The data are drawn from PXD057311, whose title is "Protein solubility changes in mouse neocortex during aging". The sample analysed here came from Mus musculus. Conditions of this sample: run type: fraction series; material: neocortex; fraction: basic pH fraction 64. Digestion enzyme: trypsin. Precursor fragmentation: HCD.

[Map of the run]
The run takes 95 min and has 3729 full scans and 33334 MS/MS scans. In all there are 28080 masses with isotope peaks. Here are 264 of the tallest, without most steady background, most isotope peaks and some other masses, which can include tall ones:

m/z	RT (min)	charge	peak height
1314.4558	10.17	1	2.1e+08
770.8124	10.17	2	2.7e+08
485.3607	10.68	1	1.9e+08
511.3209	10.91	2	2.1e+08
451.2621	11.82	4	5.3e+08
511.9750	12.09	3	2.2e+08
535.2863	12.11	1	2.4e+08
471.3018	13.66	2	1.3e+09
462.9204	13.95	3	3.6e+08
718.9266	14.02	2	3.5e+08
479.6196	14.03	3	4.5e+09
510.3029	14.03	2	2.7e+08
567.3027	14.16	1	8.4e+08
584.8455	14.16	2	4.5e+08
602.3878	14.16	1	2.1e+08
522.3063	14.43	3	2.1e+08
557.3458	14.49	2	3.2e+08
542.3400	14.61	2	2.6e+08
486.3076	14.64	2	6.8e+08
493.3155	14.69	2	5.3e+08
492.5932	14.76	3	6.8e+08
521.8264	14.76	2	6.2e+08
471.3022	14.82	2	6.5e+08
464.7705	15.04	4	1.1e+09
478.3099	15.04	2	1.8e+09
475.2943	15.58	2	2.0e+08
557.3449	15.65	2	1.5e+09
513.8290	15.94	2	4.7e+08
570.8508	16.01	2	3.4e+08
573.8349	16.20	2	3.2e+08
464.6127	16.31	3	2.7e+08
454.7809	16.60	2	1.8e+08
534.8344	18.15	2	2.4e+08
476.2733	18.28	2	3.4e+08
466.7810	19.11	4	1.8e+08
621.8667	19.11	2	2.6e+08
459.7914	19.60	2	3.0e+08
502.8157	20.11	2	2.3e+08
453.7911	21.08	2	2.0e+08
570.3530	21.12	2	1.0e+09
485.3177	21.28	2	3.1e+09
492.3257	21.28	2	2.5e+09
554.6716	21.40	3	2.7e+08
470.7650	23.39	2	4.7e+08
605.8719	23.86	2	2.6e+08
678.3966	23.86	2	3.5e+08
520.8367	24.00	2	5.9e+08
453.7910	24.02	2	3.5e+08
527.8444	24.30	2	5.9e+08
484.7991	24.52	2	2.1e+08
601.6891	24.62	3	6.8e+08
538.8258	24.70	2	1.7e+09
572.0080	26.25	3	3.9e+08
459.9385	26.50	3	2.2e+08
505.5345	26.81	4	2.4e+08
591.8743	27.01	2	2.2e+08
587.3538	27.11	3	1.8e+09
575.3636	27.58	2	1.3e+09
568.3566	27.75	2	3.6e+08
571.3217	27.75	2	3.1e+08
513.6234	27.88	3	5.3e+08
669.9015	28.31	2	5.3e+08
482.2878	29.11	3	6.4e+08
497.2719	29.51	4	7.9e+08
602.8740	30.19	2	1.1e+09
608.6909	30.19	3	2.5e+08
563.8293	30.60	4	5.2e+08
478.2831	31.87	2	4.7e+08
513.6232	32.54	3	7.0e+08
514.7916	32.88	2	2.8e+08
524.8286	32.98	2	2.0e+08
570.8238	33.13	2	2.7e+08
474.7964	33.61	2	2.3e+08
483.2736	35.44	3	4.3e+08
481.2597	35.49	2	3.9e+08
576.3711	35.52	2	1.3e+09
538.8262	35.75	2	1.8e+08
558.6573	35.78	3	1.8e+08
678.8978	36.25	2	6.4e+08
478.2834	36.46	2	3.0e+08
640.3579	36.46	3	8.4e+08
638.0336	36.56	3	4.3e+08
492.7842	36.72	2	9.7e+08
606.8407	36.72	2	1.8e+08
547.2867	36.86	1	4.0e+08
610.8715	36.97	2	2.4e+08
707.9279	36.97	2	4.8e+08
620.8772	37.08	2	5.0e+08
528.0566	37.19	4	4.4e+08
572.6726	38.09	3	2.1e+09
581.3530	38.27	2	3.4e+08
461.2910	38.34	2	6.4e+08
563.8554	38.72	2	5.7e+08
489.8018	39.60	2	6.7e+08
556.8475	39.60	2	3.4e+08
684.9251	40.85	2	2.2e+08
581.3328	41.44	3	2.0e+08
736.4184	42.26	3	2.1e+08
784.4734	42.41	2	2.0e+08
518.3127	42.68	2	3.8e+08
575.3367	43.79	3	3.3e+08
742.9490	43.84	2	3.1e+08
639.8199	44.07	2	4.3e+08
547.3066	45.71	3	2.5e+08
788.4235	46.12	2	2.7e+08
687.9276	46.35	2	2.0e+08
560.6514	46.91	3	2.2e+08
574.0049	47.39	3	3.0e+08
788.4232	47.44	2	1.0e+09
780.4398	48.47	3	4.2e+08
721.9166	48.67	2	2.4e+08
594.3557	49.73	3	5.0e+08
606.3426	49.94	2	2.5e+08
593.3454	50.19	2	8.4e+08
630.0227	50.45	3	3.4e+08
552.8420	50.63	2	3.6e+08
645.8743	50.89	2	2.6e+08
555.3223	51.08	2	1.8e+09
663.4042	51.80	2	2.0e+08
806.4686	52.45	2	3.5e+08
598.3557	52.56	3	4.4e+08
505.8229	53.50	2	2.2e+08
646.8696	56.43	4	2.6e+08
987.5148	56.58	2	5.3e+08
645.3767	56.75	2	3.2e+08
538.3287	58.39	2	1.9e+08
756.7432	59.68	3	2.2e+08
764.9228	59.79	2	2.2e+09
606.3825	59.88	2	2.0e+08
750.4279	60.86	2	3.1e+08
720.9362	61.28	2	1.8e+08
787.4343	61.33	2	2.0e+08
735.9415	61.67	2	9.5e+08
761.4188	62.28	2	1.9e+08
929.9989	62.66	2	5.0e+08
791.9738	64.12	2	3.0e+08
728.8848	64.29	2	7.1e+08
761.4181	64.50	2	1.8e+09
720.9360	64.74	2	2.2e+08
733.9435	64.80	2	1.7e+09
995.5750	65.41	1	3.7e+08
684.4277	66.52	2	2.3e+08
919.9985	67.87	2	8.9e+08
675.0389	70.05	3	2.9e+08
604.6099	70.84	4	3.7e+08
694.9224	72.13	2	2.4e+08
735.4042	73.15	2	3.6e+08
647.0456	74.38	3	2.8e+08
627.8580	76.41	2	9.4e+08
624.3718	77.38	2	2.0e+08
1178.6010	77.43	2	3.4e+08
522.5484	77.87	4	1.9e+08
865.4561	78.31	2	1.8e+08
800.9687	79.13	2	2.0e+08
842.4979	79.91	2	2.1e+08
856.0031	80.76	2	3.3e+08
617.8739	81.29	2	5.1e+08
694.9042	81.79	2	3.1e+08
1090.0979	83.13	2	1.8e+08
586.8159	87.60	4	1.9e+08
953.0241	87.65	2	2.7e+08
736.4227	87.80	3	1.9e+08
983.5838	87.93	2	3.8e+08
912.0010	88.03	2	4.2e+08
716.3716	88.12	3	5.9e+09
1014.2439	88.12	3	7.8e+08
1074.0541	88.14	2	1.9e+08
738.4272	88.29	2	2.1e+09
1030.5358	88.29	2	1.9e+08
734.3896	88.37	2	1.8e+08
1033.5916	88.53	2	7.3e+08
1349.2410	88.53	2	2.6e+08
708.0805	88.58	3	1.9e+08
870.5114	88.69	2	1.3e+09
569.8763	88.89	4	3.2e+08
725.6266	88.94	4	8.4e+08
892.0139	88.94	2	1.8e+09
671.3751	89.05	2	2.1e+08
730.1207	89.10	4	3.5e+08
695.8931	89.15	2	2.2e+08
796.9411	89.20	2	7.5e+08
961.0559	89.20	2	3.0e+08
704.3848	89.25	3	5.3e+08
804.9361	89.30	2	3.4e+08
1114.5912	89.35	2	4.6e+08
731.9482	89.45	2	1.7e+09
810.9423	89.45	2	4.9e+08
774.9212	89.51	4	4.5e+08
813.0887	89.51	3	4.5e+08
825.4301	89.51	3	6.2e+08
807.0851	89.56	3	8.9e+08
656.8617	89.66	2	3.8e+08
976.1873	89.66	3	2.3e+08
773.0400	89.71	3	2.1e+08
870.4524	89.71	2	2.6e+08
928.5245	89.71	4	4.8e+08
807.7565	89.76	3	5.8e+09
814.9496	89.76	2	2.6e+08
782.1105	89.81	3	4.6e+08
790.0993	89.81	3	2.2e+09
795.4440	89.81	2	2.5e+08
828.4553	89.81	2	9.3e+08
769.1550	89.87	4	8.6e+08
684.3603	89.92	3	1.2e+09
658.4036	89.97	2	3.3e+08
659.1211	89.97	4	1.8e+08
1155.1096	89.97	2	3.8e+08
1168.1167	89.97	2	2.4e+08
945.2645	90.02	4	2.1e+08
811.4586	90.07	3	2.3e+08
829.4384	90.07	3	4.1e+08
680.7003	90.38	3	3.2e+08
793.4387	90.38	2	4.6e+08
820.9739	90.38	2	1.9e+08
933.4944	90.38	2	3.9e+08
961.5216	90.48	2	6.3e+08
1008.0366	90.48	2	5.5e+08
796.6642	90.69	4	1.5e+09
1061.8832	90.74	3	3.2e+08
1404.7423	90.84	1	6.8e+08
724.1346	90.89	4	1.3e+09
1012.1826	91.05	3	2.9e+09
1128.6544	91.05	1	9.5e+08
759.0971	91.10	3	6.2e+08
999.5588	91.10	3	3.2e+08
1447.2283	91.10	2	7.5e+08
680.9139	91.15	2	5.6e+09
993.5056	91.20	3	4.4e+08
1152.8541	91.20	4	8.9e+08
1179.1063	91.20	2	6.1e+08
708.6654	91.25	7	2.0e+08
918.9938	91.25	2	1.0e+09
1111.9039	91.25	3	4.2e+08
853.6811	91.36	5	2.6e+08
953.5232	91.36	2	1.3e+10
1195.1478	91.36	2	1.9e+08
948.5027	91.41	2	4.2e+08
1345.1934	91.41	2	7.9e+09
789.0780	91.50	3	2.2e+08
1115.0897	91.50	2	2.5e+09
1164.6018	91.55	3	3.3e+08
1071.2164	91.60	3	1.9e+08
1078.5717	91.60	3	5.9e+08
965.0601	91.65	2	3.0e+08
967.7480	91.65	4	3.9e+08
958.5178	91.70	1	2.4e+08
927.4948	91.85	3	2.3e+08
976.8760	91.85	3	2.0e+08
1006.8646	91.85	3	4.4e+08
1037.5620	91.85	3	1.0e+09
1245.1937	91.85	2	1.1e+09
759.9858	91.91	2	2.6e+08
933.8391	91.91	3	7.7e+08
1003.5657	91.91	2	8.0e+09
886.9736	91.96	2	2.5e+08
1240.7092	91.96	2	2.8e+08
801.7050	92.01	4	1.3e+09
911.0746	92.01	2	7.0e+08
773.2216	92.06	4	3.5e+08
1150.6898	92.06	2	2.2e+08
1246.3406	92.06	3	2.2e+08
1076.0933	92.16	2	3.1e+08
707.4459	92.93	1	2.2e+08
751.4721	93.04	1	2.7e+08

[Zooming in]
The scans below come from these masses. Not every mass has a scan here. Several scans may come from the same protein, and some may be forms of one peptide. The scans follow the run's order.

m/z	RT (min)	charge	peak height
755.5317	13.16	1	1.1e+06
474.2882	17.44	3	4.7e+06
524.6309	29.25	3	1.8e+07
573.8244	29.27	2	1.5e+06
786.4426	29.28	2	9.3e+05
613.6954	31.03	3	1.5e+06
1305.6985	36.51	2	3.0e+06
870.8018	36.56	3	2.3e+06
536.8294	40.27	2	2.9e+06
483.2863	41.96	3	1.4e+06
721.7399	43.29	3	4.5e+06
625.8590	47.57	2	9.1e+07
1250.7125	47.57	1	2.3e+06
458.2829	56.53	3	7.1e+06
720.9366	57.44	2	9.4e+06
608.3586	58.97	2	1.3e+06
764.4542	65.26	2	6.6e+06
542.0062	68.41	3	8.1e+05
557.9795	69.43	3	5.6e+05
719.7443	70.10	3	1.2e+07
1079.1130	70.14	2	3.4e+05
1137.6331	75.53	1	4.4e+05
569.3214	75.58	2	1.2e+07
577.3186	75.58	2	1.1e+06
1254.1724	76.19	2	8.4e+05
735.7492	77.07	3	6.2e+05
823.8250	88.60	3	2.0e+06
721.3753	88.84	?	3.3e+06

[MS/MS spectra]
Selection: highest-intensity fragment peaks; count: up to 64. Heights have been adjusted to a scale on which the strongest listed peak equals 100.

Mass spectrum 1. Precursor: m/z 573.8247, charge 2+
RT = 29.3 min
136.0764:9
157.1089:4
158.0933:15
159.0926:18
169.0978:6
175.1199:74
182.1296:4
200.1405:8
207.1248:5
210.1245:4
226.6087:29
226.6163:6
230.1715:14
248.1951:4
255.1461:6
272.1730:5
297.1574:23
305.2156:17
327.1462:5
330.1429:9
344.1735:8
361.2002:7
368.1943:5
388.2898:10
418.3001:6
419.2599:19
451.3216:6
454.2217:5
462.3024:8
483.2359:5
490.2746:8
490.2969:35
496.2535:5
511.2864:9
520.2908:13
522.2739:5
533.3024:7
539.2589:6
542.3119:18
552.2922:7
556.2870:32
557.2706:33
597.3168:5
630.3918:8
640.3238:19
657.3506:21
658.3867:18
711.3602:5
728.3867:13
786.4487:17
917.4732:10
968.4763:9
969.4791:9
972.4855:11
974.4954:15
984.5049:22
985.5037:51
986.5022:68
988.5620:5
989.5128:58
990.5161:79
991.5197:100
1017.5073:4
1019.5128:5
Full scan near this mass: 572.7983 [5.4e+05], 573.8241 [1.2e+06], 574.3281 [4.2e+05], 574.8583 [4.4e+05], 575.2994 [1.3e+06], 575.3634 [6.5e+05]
Likeliest peptide: [TMTpro]-NAPAQWR
Chance of being right: 0.98
From: DENN domain-containing protein 5A (Dennd5a, Q6PAL8)
Ions assigned: 157.11 (y1-H2O), 158.09 (y1-NH3), 159.09 (imm. W), 175.12 (y1), 297.16 (internal PAQ), 305.22 (cleaved tag), 344.17 (y2-NH3), 361.20 (y2), 368.19 (internal APAQ), 419.26 (b1), 462.30 (a2), 483.24 (internal PAQW), 490.30 (b2), 630.39 (a4), 640.32 (y5-NH3), 657.35 (y5), 658.39 (b4), 711.36 (y6-NH3), 728.39 (y6), 786.45 (b5)

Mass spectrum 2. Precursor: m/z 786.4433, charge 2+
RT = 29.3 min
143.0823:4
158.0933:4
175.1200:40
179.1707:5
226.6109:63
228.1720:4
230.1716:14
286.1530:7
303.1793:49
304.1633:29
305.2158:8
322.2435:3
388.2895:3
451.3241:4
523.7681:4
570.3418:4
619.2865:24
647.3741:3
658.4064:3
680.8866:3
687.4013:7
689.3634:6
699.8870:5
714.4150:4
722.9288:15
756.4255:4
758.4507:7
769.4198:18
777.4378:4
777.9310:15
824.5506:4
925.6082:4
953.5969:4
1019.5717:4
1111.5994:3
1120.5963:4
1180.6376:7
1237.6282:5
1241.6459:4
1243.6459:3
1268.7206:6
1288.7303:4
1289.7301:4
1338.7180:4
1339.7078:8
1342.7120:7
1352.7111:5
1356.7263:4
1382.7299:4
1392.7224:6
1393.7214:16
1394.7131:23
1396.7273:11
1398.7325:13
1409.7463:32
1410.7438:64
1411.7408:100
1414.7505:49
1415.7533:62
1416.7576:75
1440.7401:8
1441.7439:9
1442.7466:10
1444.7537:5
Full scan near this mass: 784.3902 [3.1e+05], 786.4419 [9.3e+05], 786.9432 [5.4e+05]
Likeliest peptide: [TMTpro]-SK[TMTpro]EWEER
Chance of being right: 0.98
From: Coiled-coil domain-containing protein 9 (Ccdc9, Q8VC31)
Ions assigned: 158.09 (y1-NH3), 175.12 (y1), 286.15 (y2-H2O), 304.16 (y2), 305.22 (cleaved tag), 570.34 (b4 2+), 619.29 (y4), 777.44 (precursor-H2O 2+), 777.93 (precursor-NH3 2+), 824.55 (b2), 925.61 (a3), 953.60 (b3), 1180.64 (y6), 1268.72 (b5)

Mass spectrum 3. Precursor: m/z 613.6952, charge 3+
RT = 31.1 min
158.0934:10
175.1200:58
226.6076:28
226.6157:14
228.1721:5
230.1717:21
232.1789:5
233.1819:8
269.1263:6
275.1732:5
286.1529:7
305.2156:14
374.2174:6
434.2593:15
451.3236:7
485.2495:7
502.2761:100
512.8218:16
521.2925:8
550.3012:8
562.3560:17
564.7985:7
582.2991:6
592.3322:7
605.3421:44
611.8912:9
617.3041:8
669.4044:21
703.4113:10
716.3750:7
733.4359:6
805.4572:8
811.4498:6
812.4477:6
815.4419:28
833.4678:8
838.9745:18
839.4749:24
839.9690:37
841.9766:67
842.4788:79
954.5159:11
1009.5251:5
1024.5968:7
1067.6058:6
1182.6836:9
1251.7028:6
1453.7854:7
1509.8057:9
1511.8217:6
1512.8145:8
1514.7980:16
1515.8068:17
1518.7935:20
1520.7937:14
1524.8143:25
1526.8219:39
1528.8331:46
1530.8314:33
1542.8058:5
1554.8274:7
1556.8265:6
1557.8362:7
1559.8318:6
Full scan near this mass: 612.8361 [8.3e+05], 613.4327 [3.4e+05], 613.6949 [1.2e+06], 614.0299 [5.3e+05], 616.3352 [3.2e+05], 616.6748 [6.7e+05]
Likeliest peptide: [TMTpro]-ESAK[TMTpro]VVDQAQR
Chance of being right: 0.99
From: Actin-related protein 3B (Actr3b, Q641P0)
Ions assigned: 158.09 (y1-NH3), 175.12 (y1), 286.15 (y2-NH3), 305.22 (cleaved tag), 374.22 (y3), 434.26 (b1), 485.25 (y4-NH3), 502.28 (y4), 512.82 (b4 2+), 521.29 (b2), 562.36 (b5 2+), 592.33 (b3), 611.89 (b6 2+), 617.30 (y5), 669.40 (b7 2+), 703.41 (y10 2+), 716.38 (y6), 733.44 (b8 2+), 815.44 (y7)

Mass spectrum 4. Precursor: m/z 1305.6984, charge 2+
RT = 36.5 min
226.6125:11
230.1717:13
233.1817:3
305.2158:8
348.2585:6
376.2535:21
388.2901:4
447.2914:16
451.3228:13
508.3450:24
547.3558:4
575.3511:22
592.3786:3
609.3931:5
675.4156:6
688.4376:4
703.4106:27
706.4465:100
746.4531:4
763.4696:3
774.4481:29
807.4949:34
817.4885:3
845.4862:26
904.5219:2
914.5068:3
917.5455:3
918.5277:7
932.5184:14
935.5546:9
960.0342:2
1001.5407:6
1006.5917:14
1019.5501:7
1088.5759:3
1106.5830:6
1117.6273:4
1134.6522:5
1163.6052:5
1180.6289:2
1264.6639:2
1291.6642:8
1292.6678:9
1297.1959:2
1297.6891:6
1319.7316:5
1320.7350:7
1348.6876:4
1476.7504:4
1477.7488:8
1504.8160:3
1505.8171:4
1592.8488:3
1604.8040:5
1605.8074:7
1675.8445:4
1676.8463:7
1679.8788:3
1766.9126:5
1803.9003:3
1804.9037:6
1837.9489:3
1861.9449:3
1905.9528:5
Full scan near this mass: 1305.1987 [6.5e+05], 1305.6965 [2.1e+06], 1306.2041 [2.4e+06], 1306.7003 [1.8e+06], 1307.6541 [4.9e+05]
Likeliest peptide: [TMTpro]-AAQQAASSSGQGQQAQTPTGK[TMTpro]
Chance of being right: 0.99
From: Casein kinase I isoform alpha (Csnk1a1, Q8BK63)
Ions assigned: 305.22 (cleaved tag), 348.26 (a1), 376.25 (b1), 447.29 (b2), 451.32 (y1), 508.35 (y2), 547.36 (a3), 575.35 (b3), 609.39 (y3), 675.42 (a4), 688.44 (y4-H2O), 703.41 (b4), 706.45 (y4), 746.45 (a5), 774.45 (b5), 807.49 (y5), 817.49 (a6), 845.49 (b6), 904.52 (a7), 914.51 (b7-H2O), 917.55 (y6-H2O), 918.53 (y6-NH3), 932.52 (b7), 935.55 (y6), 1001.54 (b8-H2O), 1006.59 (y7), 1019.55 (b8), 1088.58 (b9-H2O), 1106.58 (b9), 1117.63 (y8-NH3), 1134.65 (y8), 1163.61 (b10), 1291.66 (b11), 1292.67 (b11 isotope), 1297.20 (precursor-NH3 2+), 1297.69 (precursor-NH3 2+ isotope), 1319.73 (y10), 1320.74 (y10 isotope), 1348.69 (b12), 1476.75 (b13), 1504.82 (y12), 1505.82 (y12 isotope), 1604.80 (b14), 1605.81 (b14 isotope), 1675.84 (b15), 1676.85 (b15 isotope), 1803.90 (b16)

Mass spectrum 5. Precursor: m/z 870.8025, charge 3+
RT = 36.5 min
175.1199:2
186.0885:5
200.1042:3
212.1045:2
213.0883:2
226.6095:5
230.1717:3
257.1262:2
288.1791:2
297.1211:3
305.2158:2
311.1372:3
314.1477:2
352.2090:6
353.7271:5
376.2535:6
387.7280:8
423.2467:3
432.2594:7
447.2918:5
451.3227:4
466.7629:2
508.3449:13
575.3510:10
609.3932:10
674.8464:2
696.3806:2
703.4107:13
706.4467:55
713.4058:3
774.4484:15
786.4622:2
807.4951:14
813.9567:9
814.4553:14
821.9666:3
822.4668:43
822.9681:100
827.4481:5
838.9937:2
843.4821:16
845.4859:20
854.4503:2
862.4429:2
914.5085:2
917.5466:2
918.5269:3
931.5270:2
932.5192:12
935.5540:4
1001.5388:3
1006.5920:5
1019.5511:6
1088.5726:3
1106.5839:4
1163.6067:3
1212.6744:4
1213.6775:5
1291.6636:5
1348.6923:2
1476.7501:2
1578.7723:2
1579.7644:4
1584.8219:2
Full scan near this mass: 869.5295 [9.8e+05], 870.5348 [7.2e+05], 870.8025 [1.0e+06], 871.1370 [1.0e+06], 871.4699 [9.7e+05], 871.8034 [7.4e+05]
Same neutral mass as scan 4, in a different charge state and at about the same time. The peaks in common include that scan's b13, y1, y2, y3, y4, y5, y6 and y7.
Likeliest peptide: [TMTpro]-AAQQAASSSGQGQQAQTPTGK[TMTpro]
Chance of being right: 0.99
From: Casein kinase I isoform alpha (Csnk1a1, Q8BK63)
Ions assigned: 186.09 (internal GQ), 200.10 (internal AQ), 257.13 (internal QQ), 305.22 (cleaved tag), 314.15 (internal QGQ), 353.73 (y4 2+), 376.25 (b1), 447.29 (b2), 451.32 (y1), 508.34 (y2), 575.35 (b3), 609.39 (y3), 703.41 (b4), 706.45 (y4), 774.45 (b5), 807.50 (y5), 845.49 (b6), 914.51 (b7-H2O), 917.55 (y6-H2O), 918.53 (y6-NH3), 932.52 (b7), 935.55 (y6), 1001.54 (b8-H2O), 1006.59 (y7), 1019.55 (b8), 1088.57 (b9-H2O), 1106.58 (b9), 1163.61 (b10), 1291.66 (b11), 1348.69 (b12), 1476.75 (b13)

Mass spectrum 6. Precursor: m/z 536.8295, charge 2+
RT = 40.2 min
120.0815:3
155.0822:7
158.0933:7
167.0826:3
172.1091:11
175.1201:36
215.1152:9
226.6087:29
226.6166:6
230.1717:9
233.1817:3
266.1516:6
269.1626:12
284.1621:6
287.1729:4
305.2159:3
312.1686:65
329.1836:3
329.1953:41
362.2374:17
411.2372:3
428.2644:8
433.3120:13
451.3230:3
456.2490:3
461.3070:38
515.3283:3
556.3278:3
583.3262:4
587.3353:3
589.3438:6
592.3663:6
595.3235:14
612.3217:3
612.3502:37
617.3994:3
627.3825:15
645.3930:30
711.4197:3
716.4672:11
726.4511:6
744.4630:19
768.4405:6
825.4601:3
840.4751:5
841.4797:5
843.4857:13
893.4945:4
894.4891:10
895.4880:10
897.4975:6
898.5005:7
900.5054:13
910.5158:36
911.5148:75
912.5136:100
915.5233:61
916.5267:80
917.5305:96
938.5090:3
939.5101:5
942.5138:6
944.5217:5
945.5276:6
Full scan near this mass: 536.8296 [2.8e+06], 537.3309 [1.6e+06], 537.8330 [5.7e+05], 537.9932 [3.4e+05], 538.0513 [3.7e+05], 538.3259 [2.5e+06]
Likeliest peptide: [TMTpro]-GVPSVPGR
Chance of being right: 0.98
From: Armadillo repeat-containing X-linked protein 2 (Armcx2, Q6A058)
Ions assigned: 158.09 (y1-NH3), 175.12 (y1), 215.12 (y2-NH3), 266.15 (internal VPS-H2O), 284.16 (internal VPS), 305.22 (cleaved tag), 312.17 (y3-NH3), 329.20 (y3), 362.24 (b1), 411.24 (y4-NH3), 428.26 (y4), 433.31 (a2), 461.31 (b2), 595.32 (y6-NH3), 612.35 (y6), 617.40 (a4), 627.38 (b4-H2O), 645.39 (b4), 711.42 (y7), 716.47 (a5), 726.45 (b5-H2O), 744.46 (b5)

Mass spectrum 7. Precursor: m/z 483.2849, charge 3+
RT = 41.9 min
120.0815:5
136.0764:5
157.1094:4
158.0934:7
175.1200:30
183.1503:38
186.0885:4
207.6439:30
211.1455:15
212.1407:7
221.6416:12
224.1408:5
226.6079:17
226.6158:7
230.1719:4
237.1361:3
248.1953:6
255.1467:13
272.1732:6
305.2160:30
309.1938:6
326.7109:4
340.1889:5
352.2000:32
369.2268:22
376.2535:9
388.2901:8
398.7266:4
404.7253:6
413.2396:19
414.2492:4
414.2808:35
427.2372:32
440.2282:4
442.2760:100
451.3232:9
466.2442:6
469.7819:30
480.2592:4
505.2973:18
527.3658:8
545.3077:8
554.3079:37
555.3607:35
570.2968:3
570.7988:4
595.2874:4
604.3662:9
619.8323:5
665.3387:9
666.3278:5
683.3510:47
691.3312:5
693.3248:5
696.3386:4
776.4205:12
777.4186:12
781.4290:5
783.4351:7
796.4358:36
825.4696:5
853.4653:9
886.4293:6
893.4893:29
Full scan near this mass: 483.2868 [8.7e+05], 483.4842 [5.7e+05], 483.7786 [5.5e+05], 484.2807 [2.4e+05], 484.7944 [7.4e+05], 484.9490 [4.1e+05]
Likeliest peptide: [TMTpro]-HLPLEGQPPR
Chance of being right: 0.99
From: Polycystin-2 (Pkd2, O35245)
Ions assigned: 157.11 (y1-H2O), 158.09 (y1-NH3), 175.12 (y1), 183.15 (internal LP-CO), 186.09 (internal GQ), 211.15 (internal LP), 221.64 (b1 2+), 255.15 (y2-NH3), 272.17 (y2), 305.22 (cleaved tag), 326.71 (b3 2+), 340.19 (internal PLE), 352.20 (y3-NH3), 369.23 (y3), 414.28 (a1), 442.28 (b1), 480.26 (y4-NH3), 527.37 (a2), 554.31 (y5), 555.36 (b2), 665.34 (y6-H2O), 666.33 (y6-NH3), 683.35 (y6), 796.44 (y7), 893.49 (y8)

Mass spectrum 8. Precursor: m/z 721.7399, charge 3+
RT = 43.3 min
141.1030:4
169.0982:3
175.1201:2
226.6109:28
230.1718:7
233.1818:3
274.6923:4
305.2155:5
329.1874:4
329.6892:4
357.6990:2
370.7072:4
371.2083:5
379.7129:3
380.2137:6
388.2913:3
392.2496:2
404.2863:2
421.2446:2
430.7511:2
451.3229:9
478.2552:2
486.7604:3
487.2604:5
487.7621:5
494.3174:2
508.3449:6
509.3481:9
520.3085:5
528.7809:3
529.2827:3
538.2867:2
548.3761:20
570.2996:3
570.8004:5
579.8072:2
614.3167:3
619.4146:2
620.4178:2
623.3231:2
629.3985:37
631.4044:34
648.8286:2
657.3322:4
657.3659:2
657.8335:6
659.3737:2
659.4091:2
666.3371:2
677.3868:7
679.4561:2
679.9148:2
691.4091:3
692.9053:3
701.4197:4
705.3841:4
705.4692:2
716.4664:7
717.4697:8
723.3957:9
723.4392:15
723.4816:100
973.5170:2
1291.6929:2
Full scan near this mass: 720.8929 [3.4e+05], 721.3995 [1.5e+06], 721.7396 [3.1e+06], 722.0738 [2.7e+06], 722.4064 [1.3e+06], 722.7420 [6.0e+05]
Likeliest peptide: [TMTpro]-SQHTVDTTSSVPAPK[TMTpro]
Chance of being right: 0.90
From: Ubiquitin-associated protein 2 (Ubap2, Q91VX2)
Ions assigned: 274.69 (y2 2+), 305.22 (cleaved tag), 329.19 (b3 2+), 370.71 (b4-H2O 2+), 379.71 (b4 2+), 392.25 (b1), 451.32 (y1), 486.76 (b6 2+), 520.31 (b2), 548.38 (y2), 619.41 (y3), 657.37 (b3), 716.47 (y4)

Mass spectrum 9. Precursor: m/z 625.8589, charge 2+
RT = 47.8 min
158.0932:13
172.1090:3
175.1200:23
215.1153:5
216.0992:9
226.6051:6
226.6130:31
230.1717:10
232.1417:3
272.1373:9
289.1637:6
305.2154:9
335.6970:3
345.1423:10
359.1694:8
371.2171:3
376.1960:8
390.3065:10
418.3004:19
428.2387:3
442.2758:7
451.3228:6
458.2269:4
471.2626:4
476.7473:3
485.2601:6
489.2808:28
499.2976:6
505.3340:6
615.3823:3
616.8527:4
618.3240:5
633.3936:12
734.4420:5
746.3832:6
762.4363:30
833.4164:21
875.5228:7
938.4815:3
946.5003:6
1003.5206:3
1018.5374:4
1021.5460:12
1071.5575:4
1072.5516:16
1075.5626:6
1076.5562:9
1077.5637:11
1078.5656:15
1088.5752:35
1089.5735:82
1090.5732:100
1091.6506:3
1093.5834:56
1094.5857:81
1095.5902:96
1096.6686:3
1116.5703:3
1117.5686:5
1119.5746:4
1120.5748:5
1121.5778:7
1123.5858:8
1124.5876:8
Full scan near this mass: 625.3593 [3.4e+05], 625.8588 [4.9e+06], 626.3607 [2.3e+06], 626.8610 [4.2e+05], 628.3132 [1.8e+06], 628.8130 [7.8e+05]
Likeliest peptide: [TMTpro]-LSQELSGGR
Chance of being right: 0.99
From: Actin-related protein 3B (Actr3b, Q641P0)
Ions assigned: 158.09 (y1-NH3), 175.12 (y1), 215.12 (y2-NH3), 232.14 (y2), 272.14 (y3-NH3), 289.16 (y3), 305.22 (cleaved tag), 345.14 (internal SQE), 359.17 (y4-NH3), 376.20 (y4), 390.31 (a1), 418.30 (b1), 458.23 (internal SQEL), 489.28 (y5), 505.33 (b2), 615.38 (b3-H2O), 616.85 (precursor-H2O 2+), 618.32 (y6), 633.39 (b3), 734.44 (a4), 746.38 (y7), 762.44 (b4), 833.42 (y8), 875.52 (b5)

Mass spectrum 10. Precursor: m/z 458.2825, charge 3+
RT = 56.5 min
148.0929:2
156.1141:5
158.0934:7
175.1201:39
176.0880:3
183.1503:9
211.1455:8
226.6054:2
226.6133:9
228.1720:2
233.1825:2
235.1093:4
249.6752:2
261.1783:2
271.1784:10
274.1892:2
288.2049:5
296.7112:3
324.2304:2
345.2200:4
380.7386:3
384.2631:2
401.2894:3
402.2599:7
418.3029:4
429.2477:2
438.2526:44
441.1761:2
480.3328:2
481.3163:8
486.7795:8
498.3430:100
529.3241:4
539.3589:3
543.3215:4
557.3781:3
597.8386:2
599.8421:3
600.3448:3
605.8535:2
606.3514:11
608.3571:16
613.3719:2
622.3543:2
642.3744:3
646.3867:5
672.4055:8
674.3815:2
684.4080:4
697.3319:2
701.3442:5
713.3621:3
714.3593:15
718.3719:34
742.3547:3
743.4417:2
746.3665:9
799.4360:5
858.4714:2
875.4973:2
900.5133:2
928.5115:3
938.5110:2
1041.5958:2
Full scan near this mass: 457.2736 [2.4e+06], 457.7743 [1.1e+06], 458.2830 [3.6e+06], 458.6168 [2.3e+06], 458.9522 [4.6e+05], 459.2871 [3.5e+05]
Likeliest peptide: [TMTpro]-LRDADPILR
Chance of being right: 0.99
From: Carbamoyl-phosphate synthase [ammonia], mitochondrial (Cps1, Q8C196)
Ions assigned: 158.09 (y1-NH3), 175.12 (y1), 183.15 (internal PI-CO), 211.15 (internal PI), 249.68 (y4 2+), 271.18 (y2-NH3), 288.20 (y2), 324.23 (internal PIL), 345.22 (b3 2+), 380.74 (b4 2+), 384.26 (y3-NH3), 401.29 (y3), 418.30 (b1), 429.25 (b5-H2O 2+), 438.25 (b5 2+), 480.33 (y4-H2O), 481.32 (y4-NH3), 486.78 (b6 2+), 498.34 (y4), 543.32 (b7 2+), 557.38 (b2-NH3), 613.37 (y5), 672.41 (b3-NH3), 684.41 (y6), 743.44 (b4-NH3), 799.44 (y7), 858.47 (b5-NH3), 875.50 (b5), 938.51 (y8-NH3)

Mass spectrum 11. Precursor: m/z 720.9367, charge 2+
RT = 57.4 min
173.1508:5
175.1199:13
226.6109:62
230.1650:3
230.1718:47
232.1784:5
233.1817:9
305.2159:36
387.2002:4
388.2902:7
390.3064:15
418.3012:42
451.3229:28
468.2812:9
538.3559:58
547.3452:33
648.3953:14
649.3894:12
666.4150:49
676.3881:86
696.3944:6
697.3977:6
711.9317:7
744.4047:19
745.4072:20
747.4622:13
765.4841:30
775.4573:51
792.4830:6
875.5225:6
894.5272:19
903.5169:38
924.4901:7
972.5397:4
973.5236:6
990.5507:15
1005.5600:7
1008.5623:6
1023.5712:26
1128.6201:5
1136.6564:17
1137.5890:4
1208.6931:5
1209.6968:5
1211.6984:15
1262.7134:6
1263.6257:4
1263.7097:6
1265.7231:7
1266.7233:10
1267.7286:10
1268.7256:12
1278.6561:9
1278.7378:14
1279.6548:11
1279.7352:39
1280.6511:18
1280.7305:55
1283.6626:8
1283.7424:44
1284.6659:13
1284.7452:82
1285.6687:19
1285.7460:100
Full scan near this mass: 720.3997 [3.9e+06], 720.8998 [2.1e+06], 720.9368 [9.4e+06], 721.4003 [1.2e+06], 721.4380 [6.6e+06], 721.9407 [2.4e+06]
Likeliest peptide: [TMTpro]-LEEVQSK[TMTpro]
Chance of being right: 0.99
From: N-acetylgalactosamine kinase (Galk2, Q68FH4)
Ions assigned: 305.22 (cleaved tag), 390.31 (a1), 418.30 (b1), 451.32 (y1), 538.36 (y2), 547.35 (b2), 648.40 (a3), 649.39 (y3-NH3), 666.42 (y3), 676.39 (b3), 711.93 (precursor-H2O 2+), 747.46 (a4), 765.48 (y4), 775.46 (b4), 875.52 (a5), 894.53 (y5), 903.52 (b5), 972.54 (b6-H2O), 973.52 (b6-NH3), 990.55 (b6), 1005.56 (y6-H2O), 1023.57 (y6)

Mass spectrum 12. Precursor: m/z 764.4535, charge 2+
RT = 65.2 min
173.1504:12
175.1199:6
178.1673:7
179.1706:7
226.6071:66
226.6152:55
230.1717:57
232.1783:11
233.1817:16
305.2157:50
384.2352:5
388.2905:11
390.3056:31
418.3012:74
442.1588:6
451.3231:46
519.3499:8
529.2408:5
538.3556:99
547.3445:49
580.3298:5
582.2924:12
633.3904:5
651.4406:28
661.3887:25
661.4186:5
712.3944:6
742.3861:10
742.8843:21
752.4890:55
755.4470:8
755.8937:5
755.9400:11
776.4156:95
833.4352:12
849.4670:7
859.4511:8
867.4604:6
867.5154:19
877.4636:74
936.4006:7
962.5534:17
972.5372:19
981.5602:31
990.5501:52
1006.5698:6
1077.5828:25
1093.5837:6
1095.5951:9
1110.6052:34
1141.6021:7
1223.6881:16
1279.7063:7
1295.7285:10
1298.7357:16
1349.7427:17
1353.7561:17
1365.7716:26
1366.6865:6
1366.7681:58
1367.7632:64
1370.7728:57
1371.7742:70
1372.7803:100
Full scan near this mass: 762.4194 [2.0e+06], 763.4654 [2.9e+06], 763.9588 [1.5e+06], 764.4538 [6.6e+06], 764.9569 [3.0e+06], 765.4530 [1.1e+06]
Likeliest peptide: [TMTpro]-LENDTISK[TMTpro]
Chance of being right: 0.99
From: Coiled-coil domain-containing protein 6 (Ccdc6, D3YZP9)
Ions assigned: 305.22 (cleaved tag), 390.31 (a1), 418.30 (b1), 451.32 (y1), 519.35 (a2), 538.36 (y2), 547.34 (b2), 633.39 (a3), 651.44 (y3), 661.39 (b3), 752.49 (y4), 755.45 (precursor-H2O 2+), 755.94 (precursor-NH3 2+), 776.42 (b4), 849.47 (a5), 859.45 (b5-H2O), 867.52 (y5), 877.46 (b5), 962.55 (a6), 972.54 (b6-H2O), 981.56 (y6), 990.55 (b6), 1077.58 (b7), 1093.58 (y7-NH3), 1110.61 (y7)

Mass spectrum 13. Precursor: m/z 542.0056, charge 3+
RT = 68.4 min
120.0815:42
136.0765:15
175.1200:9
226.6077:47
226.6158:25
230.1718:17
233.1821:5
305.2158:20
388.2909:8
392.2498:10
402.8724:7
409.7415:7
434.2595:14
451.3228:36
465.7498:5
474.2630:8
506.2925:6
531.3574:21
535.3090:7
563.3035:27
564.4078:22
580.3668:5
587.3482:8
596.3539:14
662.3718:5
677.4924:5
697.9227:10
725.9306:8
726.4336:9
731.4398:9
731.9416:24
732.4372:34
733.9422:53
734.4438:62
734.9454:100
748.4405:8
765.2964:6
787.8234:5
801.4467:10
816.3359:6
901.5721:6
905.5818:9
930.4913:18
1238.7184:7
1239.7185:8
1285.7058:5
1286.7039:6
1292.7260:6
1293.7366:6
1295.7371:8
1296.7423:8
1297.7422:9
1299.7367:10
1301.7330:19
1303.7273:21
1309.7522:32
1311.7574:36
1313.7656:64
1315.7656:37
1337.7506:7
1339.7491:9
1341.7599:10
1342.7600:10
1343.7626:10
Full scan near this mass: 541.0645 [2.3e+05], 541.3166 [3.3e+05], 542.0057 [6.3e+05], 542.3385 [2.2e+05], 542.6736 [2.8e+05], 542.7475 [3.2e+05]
Likeliest peptide: [TMTpro]-EEVREILK[TMTpro]
Chance of being right: 0.99
From: Isopentenyl-diphosphate Delta-isomerase 1 (Idi1, P58044)
Ions assigned: 305.22 (cleaved tag), 409.74 (b4 2+), 434.26 (b1), 451.32 (y1), 465.75 (b5-NH3 2+), 474.26 (b5 2+), 531.36 (y6 2+), 535.31 (a2), 563.30 (b2), 564.41 (y2), 587.35 (b7 2+), 662.37 (b3), 677.49 (y3), 801.45 (b4-NH3), 930.49 (b5-NH3)

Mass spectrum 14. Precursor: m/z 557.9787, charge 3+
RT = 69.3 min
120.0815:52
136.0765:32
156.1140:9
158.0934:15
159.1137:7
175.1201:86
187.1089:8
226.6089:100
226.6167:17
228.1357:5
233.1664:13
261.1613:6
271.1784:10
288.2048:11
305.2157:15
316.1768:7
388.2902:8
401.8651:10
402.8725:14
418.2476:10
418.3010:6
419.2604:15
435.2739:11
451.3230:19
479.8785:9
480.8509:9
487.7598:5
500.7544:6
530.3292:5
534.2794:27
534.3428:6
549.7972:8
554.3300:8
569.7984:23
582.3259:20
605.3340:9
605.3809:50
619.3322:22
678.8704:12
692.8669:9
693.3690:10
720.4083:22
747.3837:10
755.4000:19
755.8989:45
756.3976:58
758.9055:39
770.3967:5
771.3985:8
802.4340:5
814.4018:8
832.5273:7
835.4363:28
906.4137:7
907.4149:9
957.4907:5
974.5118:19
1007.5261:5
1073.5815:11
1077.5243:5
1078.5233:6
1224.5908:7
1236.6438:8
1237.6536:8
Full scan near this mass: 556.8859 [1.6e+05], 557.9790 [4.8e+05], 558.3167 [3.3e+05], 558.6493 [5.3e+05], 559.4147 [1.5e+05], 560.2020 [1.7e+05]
Likeliest peptide: [TMTpro]-NYVRDDAVFIR
Chance of being right: 0.99
From: TNF receptor-associated factor 4 (Traf4, Q61382)
Ions assigned: 120.08 (imm. F), 136.08 (imm. Y), 158.09 (y1-NH3), 175.12 (y1), 233.17 (internal FI-CO), 261.16 (internal FI), 271.18 (y2-NH3), 288.20 (y2), 305.22 (cleaved tag), 418.25 (y3-NH3), 419.26 (b1), 435.27 (y3), 487.76 (y8-NH3 2+), 534.28 (b6 2+), 534.34 (y4), 554.33 (a2), 569.80 (b7 2+), 582.33 (b2), 605.38 (y5), 619.33 (b8 2+), 692.87 (b9 2+), 693.37 (b9 2+ isotope), 720.41 (y6), 835.44 (y7), 974.51 (y8-NH3), 1073.58 (y9-NH3), 1236.64 (y10-NH3), 1237.65 (b8)

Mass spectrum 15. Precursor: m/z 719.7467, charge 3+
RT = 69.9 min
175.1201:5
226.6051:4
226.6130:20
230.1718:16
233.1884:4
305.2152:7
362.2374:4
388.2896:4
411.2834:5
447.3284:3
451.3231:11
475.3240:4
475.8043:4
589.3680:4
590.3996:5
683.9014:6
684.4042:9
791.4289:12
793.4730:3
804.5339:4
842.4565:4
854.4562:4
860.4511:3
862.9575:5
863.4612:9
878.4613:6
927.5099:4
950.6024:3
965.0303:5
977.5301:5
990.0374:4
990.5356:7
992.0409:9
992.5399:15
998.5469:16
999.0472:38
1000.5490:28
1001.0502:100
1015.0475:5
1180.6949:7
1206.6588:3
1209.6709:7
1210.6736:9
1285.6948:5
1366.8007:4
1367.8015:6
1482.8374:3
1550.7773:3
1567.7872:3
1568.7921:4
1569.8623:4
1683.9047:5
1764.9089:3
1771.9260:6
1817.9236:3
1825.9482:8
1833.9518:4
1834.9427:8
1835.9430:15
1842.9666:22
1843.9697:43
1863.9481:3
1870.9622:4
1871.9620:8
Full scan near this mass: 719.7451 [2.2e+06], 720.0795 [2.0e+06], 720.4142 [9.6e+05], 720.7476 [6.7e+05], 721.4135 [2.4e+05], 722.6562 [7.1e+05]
Likeliest peptide: [TMTpro]-GLNSDSVTEETLRK[TMTpro]
Chance of being right: 0.99
From: Carbamoyl-phosphate synthase [ammonia], mitochondrial (Cps1, Q8C196)
Ions assigned: 305.22 (cleaved tag), 362.24 (b1), 411.28 (y4 2+), 447.33 (a2), 451.32 (y1), 475.32 (b2), 475.80 (y5 2+), 589.37 (b3), 590.40 (y2-NH3), 683.90 (y9 2+), 684.40 (y9 2+ isotope), 791.43 (b5), 804.53 (y4-NH3), 860.45 (b6-H2O), 878.46 (b6), 950.60 (y5), 977.53 (b7), 1180.69 (y7), 1366.80 (y9), 1367.80 (y9 isotope)

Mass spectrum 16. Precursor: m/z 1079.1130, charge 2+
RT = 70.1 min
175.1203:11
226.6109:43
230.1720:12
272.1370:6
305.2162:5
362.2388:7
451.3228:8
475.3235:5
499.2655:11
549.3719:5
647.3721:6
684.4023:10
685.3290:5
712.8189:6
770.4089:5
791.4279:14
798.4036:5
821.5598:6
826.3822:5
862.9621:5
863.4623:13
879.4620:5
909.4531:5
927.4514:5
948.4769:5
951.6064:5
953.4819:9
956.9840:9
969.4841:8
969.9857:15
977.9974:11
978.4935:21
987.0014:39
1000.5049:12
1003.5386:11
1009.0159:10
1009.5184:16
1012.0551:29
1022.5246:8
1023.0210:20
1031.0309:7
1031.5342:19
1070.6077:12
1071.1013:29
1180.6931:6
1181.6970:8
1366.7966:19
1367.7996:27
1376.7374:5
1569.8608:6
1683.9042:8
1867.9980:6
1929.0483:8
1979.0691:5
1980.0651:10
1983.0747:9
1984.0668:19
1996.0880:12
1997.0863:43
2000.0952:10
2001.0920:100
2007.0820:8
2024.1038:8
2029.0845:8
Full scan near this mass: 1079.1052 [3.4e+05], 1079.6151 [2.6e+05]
Same neutral mass as scan 15, at another charge and at about the same time. The peaks in common include that scan's b1, b2, b5, y1, y7 and y9.
Likeliest peptide: [TMTpro]-GLNSDSVTEETLRK[TMTpro]
Chance of being right: 0.90
From: Carbamoyl-phosphate synthase [ammonia], mitochondrial (Cps1, Q8C196)
Ions assigned: 305.22 (cleaved tag), 362.24 (b1), 451.32 (y1), 475.32 (b2), 791.43 (b5), 821.56 (y4), 1070.61 (precursor-NH3 2+), 1071.10 (precursor-NH3 2+ isotope), 1180.69 (y7), 1181.70 (y7 isotope), 1366.80 (y9), 1367.80 (y9 isotope)

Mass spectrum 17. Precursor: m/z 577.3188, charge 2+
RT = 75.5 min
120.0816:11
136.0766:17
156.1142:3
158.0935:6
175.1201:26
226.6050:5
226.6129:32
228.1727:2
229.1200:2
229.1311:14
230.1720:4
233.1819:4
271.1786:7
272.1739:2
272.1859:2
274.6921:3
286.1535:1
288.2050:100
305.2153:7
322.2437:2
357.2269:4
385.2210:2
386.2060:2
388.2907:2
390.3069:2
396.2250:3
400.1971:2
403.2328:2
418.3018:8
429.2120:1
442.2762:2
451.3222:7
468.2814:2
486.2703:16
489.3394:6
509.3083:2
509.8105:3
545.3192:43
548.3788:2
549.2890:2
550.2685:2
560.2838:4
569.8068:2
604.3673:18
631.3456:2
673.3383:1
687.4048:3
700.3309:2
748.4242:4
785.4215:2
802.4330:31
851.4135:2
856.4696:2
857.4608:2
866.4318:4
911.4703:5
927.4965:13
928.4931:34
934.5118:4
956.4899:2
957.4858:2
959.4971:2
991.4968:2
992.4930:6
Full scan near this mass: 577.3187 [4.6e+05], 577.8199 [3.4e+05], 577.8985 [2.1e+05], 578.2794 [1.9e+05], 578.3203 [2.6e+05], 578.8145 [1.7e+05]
Likeliest peptide: [TMTpro]-LADM[Oxidation]DLR
Chance of being right: 0.99
From: TNF receptor-associated factor 3 (Traf3, Q60803)
Ions assigned: 158.09 (y1-NH3), 175.12 (y1), 271.18 (y2-NH3), 288.21 (y2), 305.22 (cleaved tag), 385.22 (y3-H2O), 386.21 (y3-NH3), 390.31 (a1), 403.23 (y3), 418.30 (b1), 486.27 (y4-CH4SO), 489.34 (b2), 545.32 (precursor-CH4SO 2+), 550.27 (y4), 604.37 (b3), 687.40 (b4-CH4SO), 802.43 (b5-CH4SO), 866.43 (b5)

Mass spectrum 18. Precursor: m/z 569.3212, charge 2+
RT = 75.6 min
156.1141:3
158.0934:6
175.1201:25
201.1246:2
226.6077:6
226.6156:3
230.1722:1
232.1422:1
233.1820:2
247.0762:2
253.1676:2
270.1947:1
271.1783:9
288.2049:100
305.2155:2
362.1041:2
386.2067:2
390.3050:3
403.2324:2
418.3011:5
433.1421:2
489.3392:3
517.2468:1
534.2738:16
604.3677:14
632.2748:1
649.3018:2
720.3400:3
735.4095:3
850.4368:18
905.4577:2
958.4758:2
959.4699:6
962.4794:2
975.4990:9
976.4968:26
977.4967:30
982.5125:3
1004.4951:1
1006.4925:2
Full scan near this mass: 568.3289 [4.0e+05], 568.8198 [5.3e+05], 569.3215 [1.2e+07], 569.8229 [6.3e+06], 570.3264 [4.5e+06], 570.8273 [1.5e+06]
Relative to scan 17, this peptide measures about 16.00 Da lighter. Recurring here: that scan's b1, b2, b3, y1, y2 and y3. Shifted by that mass: that scan's b5 to 850.44, y4 to 534.27.
Likeliest peptide: [TMTpro]-LADMDLR
Chance of being right: 0.99
From: TNF receptor-associated factor 3 (Traf3, Q60803)
Ions assigned: 158.09 (y1-NH3), 175.12 (y1), 247.08 (internal DM), 270.19 (y2-H2O), 271.18 (y2-NH3), 288.20 (y2), 305.22 (cleaved tag), 362.10 (internal DMD), 386.21 (y3-NH3), 390.31 (a1), 403.23 (y3), 418.30 (b1), 433.14 (internal ADMD), 489.34 (b2), 517.25 (y4-NH3), 534.27 (y4), 604.37 (b3), 632.27 (y5-NH3), 649.30 (y5), 720.34 (y6), 735.41 (b4), 850.44 (b5)

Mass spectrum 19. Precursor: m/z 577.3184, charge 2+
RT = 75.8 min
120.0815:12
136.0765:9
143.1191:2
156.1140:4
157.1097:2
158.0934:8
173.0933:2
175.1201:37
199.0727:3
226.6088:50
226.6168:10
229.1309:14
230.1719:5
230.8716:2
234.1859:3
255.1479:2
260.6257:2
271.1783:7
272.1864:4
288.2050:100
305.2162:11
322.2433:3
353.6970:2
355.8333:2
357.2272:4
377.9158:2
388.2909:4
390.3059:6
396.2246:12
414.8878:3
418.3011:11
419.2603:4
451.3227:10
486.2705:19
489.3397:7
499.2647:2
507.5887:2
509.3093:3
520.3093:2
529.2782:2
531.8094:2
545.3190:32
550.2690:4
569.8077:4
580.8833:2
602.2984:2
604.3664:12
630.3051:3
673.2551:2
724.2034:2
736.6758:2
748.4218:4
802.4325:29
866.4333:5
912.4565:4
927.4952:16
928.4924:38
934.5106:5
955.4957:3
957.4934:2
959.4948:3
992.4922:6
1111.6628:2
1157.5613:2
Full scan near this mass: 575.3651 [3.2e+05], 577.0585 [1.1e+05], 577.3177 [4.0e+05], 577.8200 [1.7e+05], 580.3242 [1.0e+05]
Same precursor as scan 17 and at about the same time. The peaks in common include scan 17's b1, b2, b3, b5, y1, y2 and y4.
Likeliest peptide: [TMTpro]-LADM[Oxidation]DLR
Chance of being right: 0.95
From: TNF receptor-associated factor 3 (Traf3, Q60803)
Ions assigned: 157.11 (y1-H2O), 158.09 (y1-NH3), 175.12 (y1), 271.18 (y2-NH3), 288.21 (y2), 305.22 (cleaved tag), 390.31 (a1), 418.30 (b1), 486.27 (y4-CH4SO), 489.34 (b2), 545.32 (precursor-CH4SO 2+), 550.27 (y4), 604.37 (b3), 802.43 (b5-CH4SO), 866.43 (b5)

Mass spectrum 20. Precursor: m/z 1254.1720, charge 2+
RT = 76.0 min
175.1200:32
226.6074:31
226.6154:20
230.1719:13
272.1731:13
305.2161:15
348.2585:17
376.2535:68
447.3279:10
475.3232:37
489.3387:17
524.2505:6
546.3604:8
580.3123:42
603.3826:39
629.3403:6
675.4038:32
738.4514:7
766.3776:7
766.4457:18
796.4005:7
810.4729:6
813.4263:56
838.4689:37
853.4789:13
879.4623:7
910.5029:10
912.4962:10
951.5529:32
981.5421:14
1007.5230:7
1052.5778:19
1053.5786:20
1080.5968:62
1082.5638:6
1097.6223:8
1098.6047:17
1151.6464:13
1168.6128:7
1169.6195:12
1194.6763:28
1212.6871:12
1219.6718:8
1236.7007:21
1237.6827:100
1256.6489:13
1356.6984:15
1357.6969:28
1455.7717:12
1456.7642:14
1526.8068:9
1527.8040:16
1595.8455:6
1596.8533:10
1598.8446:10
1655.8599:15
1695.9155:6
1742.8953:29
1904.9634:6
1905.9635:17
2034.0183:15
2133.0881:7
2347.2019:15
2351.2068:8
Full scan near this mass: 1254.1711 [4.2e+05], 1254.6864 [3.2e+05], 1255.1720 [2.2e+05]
Likeliest peptide: [TMTpro]-AVQYSGAAVTSGGAAVPSGGAATPR
Chance of being right: 0.99
From: Armadillo repeat-containing X-linked protein 2 (Armcx2, Q6A058)
Ions assigned: 175.12 (y1), 272.17 (y2), 305.22 (cleaved tag), 348.26 (a1), 376.25 (b1), 447.33 (a2), 475.32 (b2), 603.38 (b3), 629.34 (y7), 738.45 (a4), 766.45 (b4), 796.40 (y9-NH3), 813.43 (y9), 853.48 (b5), 910.50 (b6), 912.50 (y10), 981.54 (b7), 1052.58 (b8), 1053.58 (b8 isotope), 1151.65 (b9), 1168.61 (y14), 1356.70 (y16), 1455.77 (y17), 1456.76 (y17 isotope), 1526.81 (y18), 1527.80 (y18 isotope), 1595.85 (b15), 1596.85 (b15 isotope), 1904.96 (y22)

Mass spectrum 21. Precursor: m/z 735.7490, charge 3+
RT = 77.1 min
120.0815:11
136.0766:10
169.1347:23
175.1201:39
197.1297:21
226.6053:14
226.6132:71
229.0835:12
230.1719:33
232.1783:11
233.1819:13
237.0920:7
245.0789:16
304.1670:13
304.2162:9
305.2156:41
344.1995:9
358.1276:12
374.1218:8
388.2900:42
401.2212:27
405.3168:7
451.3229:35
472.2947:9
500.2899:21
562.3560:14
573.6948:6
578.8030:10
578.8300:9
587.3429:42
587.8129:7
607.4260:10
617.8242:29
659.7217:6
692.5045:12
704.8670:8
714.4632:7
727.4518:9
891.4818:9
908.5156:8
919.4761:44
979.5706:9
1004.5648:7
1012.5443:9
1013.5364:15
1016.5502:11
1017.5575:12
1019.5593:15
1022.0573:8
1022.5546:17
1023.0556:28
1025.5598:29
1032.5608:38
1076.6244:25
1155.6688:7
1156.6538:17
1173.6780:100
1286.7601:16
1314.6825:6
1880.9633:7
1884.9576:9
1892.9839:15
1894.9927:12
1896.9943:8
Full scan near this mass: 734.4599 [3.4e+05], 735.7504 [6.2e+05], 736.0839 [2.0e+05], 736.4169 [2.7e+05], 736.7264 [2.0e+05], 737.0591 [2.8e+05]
Likeliest peptide: [Acetyl]-ADEEK[TMTpro]LPPGWEK[TMTpro]R
Chance of being right: 0.99
From: Peptidyl-prolyl cis-trans isomerase NIMA-interacting 1 (Pin1, Q9QUR7)
Ions assigned: 175.12 (y1), 229.08 (b2), 304.22 (y2 2+), 305.22 (cleaved tag), 358.13 (b3), 374.12 (internal DEE), 578.83 (y7-NH3 2+), 587.34 (y7 2+), 607.43 (y2), 659.72 (y11 3+), 891.48 (a5), 919.48 (b5), 979.57 (y5), 1004.56 (a6), 1032.56 (b6), 1076.62 (y6), 1155.67 (y7-H2O), 1156.65 (y7-NH3), 1173.68 (y7), 1286.76 (y8)

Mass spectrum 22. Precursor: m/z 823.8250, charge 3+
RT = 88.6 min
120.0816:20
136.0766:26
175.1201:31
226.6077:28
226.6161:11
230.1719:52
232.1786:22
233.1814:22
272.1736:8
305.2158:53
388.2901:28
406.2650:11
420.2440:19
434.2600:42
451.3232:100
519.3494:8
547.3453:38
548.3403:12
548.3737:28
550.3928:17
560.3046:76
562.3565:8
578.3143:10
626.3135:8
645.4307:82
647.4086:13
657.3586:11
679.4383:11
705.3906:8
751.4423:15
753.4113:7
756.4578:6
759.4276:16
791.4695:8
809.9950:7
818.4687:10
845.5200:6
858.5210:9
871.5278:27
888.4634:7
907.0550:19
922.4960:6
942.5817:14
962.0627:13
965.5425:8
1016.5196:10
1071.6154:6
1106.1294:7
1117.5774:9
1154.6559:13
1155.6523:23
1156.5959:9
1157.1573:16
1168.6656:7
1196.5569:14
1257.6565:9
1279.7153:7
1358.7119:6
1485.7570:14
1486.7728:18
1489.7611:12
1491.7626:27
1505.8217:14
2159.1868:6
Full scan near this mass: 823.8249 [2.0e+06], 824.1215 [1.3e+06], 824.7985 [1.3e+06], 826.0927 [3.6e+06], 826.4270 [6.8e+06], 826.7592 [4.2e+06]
Likeliest peptide: [TMTpro]-ELPDEQTLQK[TMTpro]EVK[TMTpro]
Chance of being right: 0.99
From: Arf-GAP with Rho-GAP domain, ANK repeat and PH domain-containing protein 2 (Arap2, Q8BZ05)
Ions assigned: 305.22 (cleaved tag), 406.27 (a1), 434.26 (b1), 451.32 (y1), 519.35 (a2), 547.35 (b2), 550.39 (y2), 679.44 (y3), 759.43 (b4), 888.46 (b5), 962.06 (y11 2+), 1117.58 (b7), 1358.71 (b9)

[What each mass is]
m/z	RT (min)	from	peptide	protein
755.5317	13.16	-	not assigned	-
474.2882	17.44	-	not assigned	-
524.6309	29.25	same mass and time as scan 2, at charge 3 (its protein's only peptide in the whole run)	[TMTpro]-SK[TMTpro]EWEER	Ccdc9 (rests on one peptide)
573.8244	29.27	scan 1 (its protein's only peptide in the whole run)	[TMTpro]-NAPAQWR	Dennd5a (rests on one peptide)
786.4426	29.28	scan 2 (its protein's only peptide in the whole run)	[TMTpro]-SK[TMTpro]EWEER	Ccdc9 (rests on one peptide)
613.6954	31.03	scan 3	[TMTpro]-ESAK[TMTpro]VVDQAQR	Actr3b
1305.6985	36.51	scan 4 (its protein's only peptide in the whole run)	[TMTpro]-AAQQAASSSGQGQQAQTPTGK[TMTpro]	Csnk1a1 (rests on one peptide)
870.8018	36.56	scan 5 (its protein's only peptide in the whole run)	[TMTpro]-AAQQAASSSGQGQQAQTPTGK[TMTpro]	Csnk1a1 (rests on one peptide)
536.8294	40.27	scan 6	[TMTpro]-GVPSVPGR	Armcx2
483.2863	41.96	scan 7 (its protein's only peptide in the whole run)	[TMTpro]-HLPLEGQPPR	Pkd2 (rests on one peptide)
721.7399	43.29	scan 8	[TMTpro]-SQHTVDTTSSVPAPK[TMTpro]	Ubap2
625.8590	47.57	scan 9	[TMTpro]-LSQELSGGR	Actr3b
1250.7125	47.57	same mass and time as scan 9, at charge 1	[TMTpro]-LSQELSGGR	Actr3b
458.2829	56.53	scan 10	[TMTpro]-LRDADPILR	Cps1
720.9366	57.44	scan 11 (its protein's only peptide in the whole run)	[TMTpro]-LEEVQSK[TMTpro]	Galk2 (rests on one peptide)
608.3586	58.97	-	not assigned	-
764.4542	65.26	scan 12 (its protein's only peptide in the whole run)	[TMTpro]-LENDTISK[TMTpro]	Ccdc6 (rests on one peptide)
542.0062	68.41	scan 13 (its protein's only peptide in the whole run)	[TMTpro]-EEVREILK[TMTpro]	Idi1 (rests on one peptide)
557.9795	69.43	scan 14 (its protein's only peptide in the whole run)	[TMTpro]-NYVRDDAVFIR	Traf4 (rests on one peptide)
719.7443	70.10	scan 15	[TMTpro]-GLNSDSVTEETLRK[TMTpro]	Cps1
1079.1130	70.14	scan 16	[TMTpro]-GLNSDSVTEETLRK[TMTpro]	Cps1
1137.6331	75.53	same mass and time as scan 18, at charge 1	[TMTpro]-LADMDLR	Traf3
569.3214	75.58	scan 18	[TMTpro]-LADMDLR	Traf3
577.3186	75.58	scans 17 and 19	[TMTpro]-LADM[Oxidation]DLR	Traf3
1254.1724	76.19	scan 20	[TMTpro]-AVQYSGAAVTSGGAAVPSGGAATPR	Armcx2
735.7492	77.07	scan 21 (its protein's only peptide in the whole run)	[Acetyl]-ADEEK[TMTpro]LPPGWEK[TMTpro]R	Pin1 (rests on one peptide)
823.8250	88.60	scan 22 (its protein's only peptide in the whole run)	[TMTpro]-ELPDEQTLQK[TMTpro]EVK[TMTpro]	Arap2 (rests on one peptide)
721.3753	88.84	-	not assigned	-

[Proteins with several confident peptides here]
- Scans 3 and 9: 2 peptides of Actin-related protein 3B (Actr3b, Q641P0). These scans cover residues 39-49 and 349-357 of its 418 residues.
- Scans 6 and 20: 2 peptides of Armadillo repeat-containing X-linked protein 2 (Armcx2, Q6A058). These scans cover residues 287-294 and 319-343 of its 784 residues.
- Scans 10, 15 and 16: 2 peptides of Carbamoyl-phosphate synthase [ammonia], mitochondrial (Cps1, Q8C196). These scans cover residues 893-906 and 1318-1326 of its 1500 residues.